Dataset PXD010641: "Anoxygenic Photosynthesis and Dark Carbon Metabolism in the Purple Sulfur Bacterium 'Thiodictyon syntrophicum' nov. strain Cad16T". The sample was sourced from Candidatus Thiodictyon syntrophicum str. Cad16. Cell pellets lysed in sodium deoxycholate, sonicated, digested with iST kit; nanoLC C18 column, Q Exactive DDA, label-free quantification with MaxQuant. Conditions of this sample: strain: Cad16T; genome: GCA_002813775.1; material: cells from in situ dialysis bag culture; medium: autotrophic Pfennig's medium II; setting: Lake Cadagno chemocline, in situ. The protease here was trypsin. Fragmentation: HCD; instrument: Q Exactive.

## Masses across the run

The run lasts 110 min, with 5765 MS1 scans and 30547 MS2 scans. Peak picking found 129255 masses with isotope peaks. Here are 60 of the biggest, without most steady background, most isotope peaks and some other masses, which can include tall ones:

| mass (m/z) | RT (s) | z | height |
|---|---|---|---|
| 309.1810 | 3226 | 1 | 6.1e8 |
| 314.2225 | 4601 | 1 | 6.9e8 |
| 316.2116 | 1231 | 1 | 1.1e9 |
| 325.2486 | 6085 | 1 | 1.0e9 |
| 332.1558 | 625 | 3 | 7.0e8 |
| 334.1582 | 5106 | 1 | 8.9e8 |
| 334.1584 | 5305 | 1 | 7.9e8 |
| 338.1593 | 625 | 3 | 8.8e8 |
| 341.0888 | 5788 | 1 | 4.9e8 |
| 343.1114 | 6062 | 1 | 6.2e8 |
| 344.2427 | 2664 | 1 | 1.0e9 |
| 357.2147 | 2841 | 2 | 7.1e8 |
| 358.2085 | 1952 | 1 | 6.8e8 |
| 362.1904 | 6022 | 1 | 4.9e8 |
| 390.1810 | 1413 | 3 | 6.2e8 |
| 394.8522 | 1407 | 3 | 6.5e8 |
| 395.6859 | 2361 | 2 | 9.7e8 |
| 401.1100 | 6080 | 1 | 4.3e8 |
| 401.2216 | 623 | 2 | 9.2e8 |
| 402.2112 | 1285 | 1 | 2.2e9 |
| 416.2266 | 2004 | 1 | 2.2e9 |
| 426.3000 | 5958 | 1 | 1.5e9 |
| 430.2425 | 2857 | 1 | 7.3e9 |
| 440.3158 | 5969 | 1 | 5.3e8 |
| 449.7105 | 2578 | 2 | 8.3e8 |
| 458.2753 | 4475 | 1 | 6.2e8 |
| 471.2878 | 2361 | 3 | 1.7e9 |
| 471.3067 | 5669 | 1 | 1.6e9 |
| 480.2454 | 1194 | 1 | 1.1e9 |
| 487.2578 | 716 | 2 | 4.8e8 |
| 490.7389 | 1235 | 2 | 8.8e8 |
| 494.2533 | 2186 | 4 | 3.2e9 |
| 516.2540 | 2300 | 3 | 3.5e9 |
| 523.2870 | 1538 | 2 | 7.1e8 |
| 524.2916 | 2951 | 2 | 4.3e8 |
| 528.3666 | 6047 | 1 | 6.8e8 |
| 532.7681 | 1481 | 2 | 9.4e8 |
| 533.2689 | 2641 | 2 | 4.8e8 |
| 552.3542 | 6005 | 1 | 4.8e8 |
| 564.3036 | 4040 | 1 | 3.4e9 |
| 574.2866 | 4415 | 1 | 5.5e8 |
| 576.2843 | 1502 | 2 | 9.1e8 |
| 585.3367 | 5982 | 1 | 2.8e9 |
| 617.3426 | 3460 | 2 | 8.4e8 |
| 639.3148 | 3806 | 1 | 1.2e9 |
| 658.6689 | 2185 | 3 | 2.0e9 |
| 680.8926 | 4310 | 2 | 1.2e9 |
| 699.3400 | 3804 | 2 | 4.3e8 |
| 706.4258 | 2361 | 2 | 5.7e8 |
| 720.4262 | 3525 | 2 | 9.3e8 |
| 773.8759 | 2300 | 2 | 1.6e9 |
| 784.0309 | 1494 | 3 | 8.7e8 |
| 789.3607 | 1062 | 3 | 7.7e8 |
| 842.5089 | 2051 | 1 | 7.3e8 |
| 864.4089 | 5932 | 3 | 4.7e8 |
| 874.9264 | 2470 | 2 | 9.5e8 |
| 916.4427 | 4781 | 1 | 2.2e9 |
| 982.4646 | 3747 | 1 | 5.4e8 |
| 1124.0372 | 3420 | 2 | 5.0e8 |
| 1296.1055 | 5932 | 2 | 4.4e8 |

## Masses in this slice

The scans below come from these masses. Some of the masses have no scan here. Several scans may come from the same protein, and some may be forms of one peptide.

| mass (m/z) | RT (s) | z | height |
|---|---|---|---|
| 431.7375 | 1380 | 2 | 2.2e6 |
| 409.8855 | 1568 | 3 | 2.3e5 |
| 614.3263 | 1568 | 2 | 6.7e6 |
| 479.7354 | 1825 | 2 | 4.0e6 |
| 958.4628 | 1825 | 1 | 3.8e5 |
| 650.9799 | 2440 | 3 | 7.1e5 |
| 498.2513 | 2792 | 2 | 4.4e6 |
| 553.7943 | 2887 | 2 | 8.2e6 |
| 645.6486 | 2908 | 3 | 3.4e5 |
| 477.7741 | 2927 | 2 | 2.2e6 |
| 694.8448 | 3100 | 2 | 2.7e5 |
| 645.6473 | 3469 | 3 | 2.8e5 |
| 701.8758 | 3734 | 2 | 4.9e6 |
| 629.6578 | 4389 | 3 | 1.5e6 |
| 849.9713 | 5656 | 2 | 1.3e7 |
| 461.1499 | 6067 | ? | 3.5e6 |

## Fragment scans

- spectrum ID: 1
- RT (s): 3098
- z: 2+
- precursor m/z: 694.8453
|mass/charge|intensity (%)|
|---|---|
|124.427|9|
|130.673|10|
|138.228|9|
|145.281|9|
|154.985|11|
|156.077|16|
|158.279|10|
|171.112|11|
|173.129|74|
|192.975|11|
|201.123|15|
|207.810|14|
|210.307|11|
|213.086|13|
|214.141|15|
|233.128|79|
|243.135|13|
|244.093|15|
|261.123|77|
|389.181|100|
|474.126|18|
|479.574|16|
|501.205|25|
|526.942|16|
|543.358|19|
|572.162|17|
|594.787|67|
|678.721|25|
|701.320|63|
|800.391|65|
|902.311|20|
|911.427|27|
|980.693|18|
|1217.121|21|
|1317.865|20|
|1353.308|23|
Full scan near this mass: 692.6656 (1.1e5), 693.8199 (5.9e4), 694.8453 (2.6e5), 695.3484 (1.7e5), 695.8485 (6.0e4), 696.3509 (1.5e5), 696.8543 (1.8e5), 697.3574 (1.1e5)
Ion assignments: no assignments
Best match: not identified

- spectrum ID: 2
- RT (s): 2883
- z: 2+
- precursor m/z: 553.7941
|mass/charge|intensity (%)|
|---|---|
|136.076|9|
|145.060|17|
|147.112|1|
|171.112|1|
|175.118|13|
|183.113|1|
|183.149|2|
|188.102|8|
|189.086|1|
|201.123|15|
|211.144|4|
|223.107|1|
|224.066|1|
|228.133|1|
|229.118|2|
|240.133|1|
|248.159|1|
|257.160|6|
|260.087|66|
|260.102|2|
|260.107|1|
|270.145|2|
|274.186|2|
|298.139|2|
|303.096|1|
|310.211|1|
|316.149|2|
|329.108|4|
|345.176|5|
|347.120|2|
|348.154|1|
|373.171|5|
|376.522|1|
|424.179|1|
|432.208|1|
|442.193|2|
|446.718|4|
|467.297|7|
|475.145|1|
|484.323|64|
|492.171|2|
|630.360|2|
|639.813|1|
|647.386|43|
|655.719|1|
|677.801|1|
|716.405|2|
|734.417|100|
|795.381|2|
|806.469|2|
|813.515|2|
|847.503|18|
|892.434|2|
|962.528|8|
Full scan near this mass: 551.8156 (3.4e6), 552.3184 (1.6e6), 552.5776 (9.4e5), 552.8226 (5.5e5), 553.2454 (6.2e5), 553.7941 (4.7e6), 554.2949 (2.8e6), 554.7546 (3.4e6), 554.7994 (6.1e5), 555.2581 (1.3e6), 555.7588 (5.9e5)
Ion assignments: 136.076: imm. Y; 145.060: b2+; 175.118: y1+; 183.113: internal LS-H2O; 183.149: internal PI-CO; 201.123: internal LS; 211.144: internal PI; 229.118: internal DL; 257.160: y2-NH3+; 260.087: b3+; 274.186: y2+; 298.139: internal DLS-H2O; 310.211: internal PIV; 316.149: internal DLS; 345.176: a4+; 348.154: internal SYP; 373.171: b4+; 442.193: b5-H2O+; 467.297: y4-NH3+; 484.323: y4+; 630.360: y5-NH3+; 647.386: y5+; 716.405: y6-H2O+; 734.417: y6+; 847.503: y7+; 962.528: y8+
Best match: SGDLSYPIVR
Conf.: high, 99%
Protein: Heterodisulfide reductase (THSYN_16435, A0A2K8U9W9, Candidatus Thiodictyon)

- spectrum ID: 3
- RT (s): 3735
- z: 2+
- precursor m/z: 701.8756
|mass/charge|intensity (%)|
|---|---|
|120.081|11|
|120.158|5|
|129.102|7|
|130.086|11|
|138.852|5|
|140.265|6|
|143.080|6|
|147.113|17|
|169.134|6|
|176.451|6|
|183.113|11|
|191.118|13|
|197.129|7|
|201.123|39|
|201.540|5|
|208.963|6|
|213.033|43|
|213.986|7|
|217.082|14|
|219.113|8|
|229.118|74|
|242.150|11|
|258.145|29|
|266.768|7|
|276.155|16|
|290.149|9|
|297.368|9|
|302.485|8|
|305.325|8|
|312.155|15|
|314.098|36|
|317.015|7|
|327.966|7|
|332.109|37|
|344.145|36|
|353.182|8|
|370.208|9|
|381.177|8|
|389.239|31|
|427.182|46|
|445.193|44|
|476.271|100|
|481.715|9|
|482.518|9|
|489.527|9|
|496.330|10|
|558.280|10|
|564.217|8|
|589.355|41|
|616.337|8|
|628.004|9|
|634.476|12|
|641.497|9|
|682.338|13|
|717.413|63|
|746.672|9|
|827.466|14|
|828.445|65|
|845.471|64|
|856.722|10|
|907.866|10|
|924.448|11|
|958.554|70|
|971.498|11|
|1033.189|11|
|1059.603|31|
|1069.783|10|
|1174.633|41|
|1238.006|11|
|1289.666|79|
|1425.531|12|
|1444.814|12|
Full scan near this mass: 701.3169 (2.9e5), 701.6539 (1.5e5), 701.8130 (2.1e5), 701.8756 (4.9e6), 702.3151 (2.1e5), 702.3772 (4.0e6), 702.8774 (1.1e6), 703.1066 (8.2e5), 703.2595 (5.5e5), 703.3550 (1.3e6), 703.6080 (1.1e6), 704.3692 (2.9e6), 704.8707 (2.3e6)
Ion assignments: 129.102: y1-H2O+; 130.086: y1-NH3+; 147.113: y1+; 201.123: a2+; 217.082: internal DT; 229.118: b2+; 242.150: internal LQ; 258.145: y2-H2O+; 276.155: y2+; 314.098: internal DDT-H2O; 332.109: internal DDT; 344.145: b3+; 370.208: internal LQQ; 389.239: y3+; 427.182: b4-H2O+; 445.193: b4+; 476.271: y4+; 558.280: b5+; 589.355: y5+; 717.413: y6+; 827.466: y7-H2O+; 828.445: y7-NH3+; 845.471: y7+; 958.554: y8+; 1059.603: y9+; 1174.633: y10+; 1289.666: y11+
Best match: IDDTLQQLSLEK
Conf.: high, 99%
Protein: Heterodisulfide reductase (THSYN_16435, A0A2K8U9W9, Candidatus Thiodictyon)

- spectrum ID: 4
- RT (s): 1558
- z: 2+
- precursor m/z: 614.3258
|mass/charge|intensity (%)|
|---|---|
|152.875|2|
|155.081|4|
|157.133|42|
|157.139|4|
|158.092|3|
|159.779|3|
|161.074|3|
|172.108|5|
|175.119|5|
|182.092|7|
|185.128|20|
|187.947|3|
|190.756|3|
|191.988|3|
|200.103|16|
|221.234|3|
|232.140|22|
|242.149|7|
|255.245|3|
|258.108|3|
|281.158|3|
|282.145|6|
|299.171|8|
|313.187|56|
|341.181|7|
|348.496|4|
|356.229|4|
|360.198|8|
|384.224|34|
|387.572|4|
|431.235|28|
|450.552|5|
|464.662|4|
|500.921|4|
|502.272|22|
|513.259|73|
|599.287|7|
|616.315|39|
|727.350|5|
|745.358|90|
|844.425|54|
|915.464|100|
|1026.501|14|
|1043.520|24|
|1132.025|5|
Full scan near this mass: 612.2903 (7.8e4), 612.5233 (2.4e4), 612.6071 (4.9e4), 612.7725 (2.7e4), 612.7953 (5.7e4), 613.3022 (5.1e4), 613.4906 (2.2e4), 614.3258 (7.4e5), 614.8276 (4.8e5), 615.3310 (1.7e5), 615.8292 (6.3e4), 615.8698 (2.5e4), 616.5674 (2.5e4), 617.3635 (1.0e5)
Ion assignments: 157.133: a2+; 158.092: y1-NH3+; 172.108: internal QA-CO; 175.119: y1+; 185.128: b2+; 200.103: internal QA; 232.140: y2+; 242.149: internal IQ; 299.171: internal QAV; 313.187: b3+; 356.229: a4+; 360.198: y3+; 384.224: b4+; 431.235: y4+; 502.272: y5+; 513.259: y10-H2O++; 599.287: y6-NH3+; 616.315: y6+; 727.350: y7-H2O+; 745.358: y7+; 844.425: y8+; 915.464: y9+; 1026.501: y10-NH3+; 1043.520: y10+
Best match: AIQAVENAAQGR
Conf.: high, 99%
Protein: Heterodisulfide reductase (THSYN_16435, A0A2K8U9W9, Candidatus Thiodictyon)

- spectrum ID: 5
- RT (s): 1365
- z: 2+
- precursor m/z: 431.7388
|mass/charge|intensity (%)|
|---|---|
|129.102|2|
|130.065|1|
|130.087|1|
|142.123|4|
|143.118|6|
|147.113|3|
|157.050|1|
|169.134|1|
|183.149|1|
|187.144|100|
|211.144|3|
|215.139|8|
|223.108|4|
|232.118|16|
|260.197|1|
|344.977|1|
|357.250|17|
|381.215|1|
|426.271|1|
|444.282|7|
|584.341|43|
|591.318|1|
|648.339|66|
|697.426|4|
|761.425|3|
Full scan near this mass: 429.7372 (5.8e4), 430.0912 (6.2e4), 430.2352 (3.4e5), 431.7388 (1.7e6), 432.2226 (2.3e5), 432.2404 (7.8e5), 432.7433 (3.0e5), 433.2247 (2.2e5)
Ion assignments: 129.102: y1-H2O+; 130.087: y1-NH3+; 147.113: y1+; 183.149: internal PL-CO; 187.144: a2+; 211.144: internal PL; 215.139: b2+; 260.197: y2+; 357.250: y3+; 381.215: y7++; 426.271: y4-H2O+; 444.282: y4+; 584.341: y6-CH4SO+; 591.318: y5+; 648.339: y6+; 697.426: y7-CH4SO+; 761.425: y7+
Best match: TIGM[Oxidation]SPLK
Conf.: high, 99%
Protein: Heterodisulfide reductase (THSYN_16435, A0A2K8U9W9, Candidatus Thiodictyon)

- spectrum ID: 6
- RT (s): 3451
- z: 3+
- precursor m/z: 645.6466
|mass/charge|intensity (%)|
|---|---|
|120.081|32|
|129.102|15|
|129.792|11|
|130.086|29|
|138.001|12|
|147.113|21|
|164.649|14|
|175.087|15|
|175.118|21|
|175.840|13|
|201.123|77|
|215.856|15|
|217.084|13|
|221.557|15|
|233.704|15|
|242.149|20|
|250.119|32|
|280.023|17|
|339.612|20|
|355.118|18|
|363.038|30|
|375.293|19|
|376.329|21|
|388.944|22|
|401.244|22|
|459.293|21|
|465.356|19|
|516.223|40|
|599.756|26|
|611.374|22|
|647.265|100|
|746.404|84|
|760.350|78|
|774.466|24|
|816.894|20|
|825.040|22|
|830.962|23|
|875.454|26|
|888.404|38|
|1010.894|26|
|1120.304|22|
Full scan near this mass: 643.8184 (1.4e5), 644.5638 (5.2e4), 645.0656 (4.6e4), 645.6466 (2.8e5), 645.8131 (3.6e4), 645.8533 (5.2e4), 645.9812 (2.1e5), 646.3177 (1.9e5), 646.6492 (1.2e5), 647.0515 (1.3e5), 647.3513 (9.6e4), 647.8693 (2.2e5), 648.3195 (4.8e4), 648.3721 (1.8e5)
Ion assignments: 129.102: y1-H2O+; 130.086: y1-NH3+; 147.113: y1+; 459.293: y5+; 516.223: b4+; 647.265: b5+; 746.404: y8+; 760.350: b6+; 875.454: y9+; 888.404: b7+
Best match: RPM[Oxidation]DMLQATEDATGAALK
Conf.: fairly high, 90%
Protein: Heterodisulfide reductase (THSYN_16435, A0A2K8U9W9, Candidatus Thiodictyon)

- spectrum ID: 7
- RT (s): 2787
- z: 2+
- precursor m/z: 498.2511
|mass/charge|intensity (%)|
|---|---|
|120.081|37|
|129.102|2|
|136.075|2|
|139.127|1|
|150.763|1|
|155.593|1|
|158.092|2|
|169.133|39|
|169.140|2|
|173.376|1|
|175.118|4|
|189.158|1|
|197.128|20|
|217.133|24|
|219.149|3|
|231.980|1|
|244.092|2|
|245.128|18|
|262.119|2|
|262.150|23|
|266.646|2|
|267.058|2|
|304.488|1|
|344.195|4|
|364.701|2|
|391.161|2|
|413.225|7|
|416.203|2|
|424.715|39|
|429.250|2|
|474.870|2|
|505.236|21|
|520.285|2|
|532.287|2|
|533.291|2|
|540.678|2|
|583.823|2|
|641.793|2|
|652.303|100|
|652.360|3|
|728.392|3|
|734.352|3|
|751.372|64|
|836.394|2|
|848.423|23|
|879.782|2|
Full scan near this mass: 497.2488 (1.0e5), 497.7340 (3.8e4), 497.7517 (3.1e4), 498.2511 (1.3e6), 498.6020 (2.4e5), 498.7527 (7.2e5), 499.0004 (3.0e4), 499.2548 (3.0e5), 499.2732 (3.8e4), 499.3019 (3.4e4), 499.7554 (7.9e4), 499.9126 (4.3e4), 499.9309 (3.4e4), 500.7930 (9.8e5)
Ion assignments: 120.081: imm. F; 158.092: y1-NH3+; 169.133: internal PV-CO; 175.118: y1+; 197.128: internal PV; 217.133: a2+; 244.092: internal NE; 245.128: b2+; 262.119: internal FN; 262.150: y2+; 344.195: b3+; 391.161: internal FNE; 416.203: y7-NH3++; 424.715: y7++; 505.236: y4+; 652.303: y5+; 734.352: b6+; 751.372: y6+; 848.423: y7+
Best match: FPVFNESR
Conf.: high, 99%
Protein: Heterodisulfide reductase (THSYN_16435, A0A2K8U9W9, Candidatus Thiodictyon)

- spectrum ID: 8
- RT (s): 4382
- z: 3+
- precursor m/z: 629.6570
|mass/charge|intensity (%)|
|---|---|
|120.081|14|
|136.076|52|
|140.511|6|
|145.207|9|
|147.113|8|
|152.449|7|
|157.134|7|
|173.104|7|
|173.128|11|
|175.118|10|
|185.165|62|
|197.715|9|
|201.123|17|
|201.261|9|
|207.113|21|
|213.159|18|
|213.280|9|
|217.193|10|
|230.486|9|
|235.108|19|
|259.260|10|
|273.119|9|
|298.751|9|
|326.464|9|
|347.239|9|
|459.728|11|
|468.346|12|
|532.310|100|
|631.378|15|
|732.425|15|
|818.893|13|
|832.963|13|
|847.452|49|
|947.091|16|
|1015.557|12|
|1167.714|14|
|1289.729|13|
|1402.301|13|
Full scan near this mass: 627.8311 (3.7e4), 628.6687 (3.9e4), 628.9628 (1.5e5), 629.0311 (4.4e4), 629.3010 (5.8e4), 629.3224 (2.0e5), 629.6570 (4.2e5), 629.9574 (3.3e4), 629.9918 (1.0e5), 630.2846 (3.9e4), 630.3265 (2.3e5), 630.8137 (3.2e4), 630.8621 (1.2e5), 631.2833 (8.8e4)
Ion assignments: 120.081: imm. F; 136.076: imm. Y; 147.113: y1+; 173.128: internal IS-CO; 185.165: a2+; 201.123: internal IS; 207.113: internal SF-CO; 213.159: b2+; 235.108: internal SF; 273.119: internal GSQ; 532.310: y5+; 631.378: y6+; 732.425: y7+; 847.452: y8+
Best match: VISFENYSVDTVGSQIK picked at isotope +1
Conf.: fairly high, 90%
Protein: Heterodisulfide reductase (THSYN_16435, A0A2K8U9W9, Candidatus Thiodictyon)

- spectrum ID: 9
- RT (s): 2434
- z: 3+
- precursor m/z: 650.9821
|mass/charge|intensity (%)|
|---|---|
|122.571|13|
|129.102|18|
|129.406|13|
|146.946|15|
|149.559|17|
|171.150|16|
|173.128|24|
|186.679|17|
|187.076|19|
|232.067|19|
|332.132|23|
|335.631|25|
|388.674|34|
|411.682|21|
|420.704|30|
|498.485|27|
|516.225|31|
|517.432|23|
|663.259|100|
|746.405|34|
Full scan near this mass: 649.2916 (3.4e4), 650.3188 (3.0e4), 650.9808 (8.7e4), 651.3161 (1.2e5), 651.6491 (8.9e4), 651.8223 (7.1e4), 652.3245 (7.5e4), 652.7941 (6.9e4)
Compared with scan 6, the neutral mass is about 16.01 Da heavier. The peaks in common include that scan's b4+ and y8+. Shifted by that mass: scan 6's b5+ to 663.259.
Ion assignments: 129.102: y1-H2O+; 332.132: b5++; 388.674: b6++; 516.225: b4+; 663.259: b5+; 746.405: y8+
Best match: RPM[Oxidation]DM[Oxidation]LQATEDATGAALK
Conf.: low, 60%
Alternatives: another sequence or form (low, 40%)
Protein: Heterodisulfide reductase (THSYN_16435, A0A2K8U9W9, Candidatus Thiodictyon), if the peptide is right

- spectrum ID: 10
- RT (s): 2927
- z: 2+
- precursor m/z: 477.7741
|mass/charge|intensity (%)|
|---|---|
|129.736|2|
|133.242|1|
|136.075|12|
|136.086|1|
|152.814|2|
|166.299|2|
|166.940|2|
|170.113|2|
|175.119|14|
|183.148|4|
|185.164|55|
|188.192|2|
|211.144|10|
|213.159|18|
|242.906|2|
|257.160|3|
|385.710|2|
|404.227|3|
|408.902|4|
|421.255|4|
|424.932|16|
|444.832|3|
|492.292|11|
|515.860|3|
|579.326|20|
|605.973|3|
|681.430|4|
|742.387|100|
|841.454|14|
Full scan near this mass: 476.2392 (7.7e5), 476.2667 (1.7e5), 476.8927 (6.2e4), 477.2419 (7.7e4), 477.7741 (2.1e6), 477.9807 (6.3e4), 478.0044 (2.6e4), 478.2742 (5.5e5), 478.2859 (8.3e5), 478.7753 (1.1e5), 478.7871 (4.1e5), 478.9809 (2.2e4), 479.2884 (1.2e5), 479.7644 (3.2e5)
Ion assignments: 136.075: imm. Y; 175.119: y1+; 185.164: a2+; 213.159: b2+; 257.160: y2-NH3+; 404.227: y3-NH3+; 421.255: y3+; 492.292: y4+; 579.326: y5+; 742.387: y6+; 841.454: y7+
Best match: IVYSAFVR
Conf.: high, 99%
Protein: Heterodisulfide reductase (THSYN_16435, A0A2K8U9W9, Candidatus Thiodictyon)

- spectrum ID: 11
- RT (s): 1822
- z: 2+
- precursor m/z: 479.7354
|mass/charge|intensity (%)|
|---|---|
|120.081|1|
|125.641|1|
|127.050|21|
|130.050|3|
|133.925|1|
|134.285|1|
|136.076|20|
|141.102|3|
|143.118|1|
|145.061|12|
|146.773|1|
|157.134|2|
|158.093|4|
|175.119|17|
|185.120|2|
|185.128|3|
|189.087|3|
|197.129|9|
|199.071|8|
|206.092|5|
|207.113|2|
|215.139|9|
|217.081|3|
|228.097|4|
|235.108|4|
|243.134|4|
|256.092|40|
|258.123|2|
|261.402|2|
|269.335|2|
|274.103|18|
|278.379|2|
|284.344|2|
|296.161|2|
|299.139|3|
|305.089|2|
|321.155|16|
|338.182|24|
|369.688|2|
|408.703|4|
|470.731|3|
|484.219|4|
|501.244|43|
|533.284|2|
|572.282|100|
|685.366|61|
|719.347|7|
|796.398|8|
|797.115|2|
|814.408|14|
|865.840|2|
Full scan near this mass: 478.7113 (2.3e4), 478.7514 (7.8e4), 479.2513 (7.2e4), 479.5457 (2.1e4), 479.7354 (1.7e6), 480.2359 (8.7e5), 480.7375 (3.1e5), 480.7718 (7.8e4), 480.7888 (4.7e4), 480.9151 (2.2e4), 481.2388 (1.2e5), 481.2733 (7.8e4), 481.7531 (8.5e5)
Ion assignments: 127.050: b2-H2O+; 136.076: imm. Y; 145.061: b2+; 157.134: internal LA-CO; 158.093: y1-NH3+; 175.119: y1+; 185.128: internal LA; 189.087: internal SE-CO; 199.071: internal SE-H2O; 207.113: internal AY-CO; 215.139: internal EL-CO; 217.081: internal SE; 235.108: internal AY; 243.134: internal EL; 256.092: b3-H2O+; 274.103: b3+; 321.155: y2-NH3+; 338.182: y2+; 470.731: p-H2O++; 484.219: y3-NH3+; 501.244: y3+; 572.282: y4+; 685.366: y5+; 796.398: y6-H2O+; 814.408: y6+
Best match: GSELAYYR
Conf.: high, 99%
Protein: Heterodisulfide reductase (THSYN_16435, A0A2K8U9W9, Candidatus Thiodictyon)

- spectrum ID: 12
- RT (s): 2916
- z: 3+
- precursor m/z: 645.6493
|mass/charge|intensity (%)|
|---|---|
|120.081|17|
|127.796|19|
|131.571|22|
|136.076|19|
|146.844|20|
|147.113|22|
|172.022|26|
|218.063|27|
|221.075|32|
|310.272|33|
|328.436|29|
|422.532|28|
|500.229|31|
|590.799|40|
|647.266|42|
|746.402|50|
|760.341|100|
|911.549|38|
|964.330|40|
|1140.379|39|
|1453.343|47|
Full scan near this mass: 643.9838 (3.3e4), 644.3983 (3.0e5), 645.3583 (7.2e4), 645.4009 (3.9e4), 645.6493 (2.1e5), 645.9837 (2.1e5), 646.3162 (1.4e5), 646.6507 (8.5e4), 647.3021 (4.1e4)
Same precursor as scan 6, but 9 min earlier. A modification may sit on another residue here, which would move the fragments between the two sites. Shared peaks include scan 6's b5+, b6+, y1+ and y8+.
Ion assignments: 147.113: y1+; 500.229: b4+; 647.266: b5+; 746.402: y8+; 760.341: b6+
Best match: RPMDM[Oxidation]LQATEDATGAALK
Conf.: medium, 80%
Alternatives: RPM[Oxidation]DMLQATEDATGAALK (very low, 5%)
Protein: Heterodisulfide reductase (THSYN_16435, A0A2K8U9W9, Candidatus Thiodictyon)

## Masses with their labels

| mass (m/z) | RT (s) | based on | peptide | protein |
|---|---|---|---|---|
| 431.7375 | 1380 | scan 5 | TIGM[Oxidation]SPLK | Heterodisulfide reductase (A0A2K8U9W9) |
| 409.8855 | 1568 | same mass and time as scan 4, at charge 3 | AIQAVENAAQGR | Heterodisulfide reductase (A0A2K8U9W9) |
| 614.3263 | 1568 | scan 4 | AIQAVENAAQGR | Heterodisulfide reductase (A0A2K8U9W9) |
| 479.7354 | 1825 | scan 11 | GSELAYYR | Heterodisulfide reductase (A0A2K8U9W9) |
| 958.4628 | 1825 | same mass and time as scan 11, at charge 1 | GSELAYYR | Heterodisulfide reductase (A0A2K8U9W9) |
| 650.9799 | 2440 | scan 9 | RPM[Oxidation]DM[Oxidation]LQATEDATGAALK (uncertain) | Heterodisulfide reductase (A0A2K8U9W9), if the peptide is right |
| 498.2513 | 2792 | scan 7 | FPVFNESR | Heterodisulfide reductase (A0A2K8U9W9) |
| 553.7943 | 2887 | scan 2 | SGDLSYPIVR | Heterodisulfide reductase (A0A2K8U9W9) |
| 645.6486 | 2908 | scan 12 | RPMDM[Oxidation]LQATEDATGAALK (site uncertain) | Heterodisulfide reductase (A0A2K8U9W9) |
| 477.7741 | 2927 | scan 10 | IVYSAFVR | Heterodisulfide reductase (A0A2K8U9W9) |
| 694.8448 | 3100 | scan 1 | no label | - |
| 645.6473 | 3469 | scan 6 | RPM[Oxidation]DMLQATEDATGAALK | Heterodisulfide reductase (A0A2K8U9W9) |
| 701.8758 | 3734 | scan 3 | IDDTLQQLSLEK | Heterodisulfide reductase (A0A2K8U9W9) |
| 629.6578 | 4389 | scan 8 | VISFENYSVDTVGSQIK picked at isotope +1 | Heterodisulfide reductase (A0A2K8U9W9) |
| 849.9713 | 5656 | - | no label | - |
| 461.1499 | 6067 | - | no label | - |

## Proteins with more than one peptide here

- Scans 2, 3, 4, 5, 6, 7, 8, 10, 11 and 12: 9 peptides of Heterodisulfide reductase (THSYN_16435, A0A2K8U9W9, Candidatus Thiodictyon). These scans cover residues 499-528, 534-543, 569-576, 591-607, 642-649, 693-700, 704-715 and 744-751 of its 754 residues. Scan 9 may belong here too.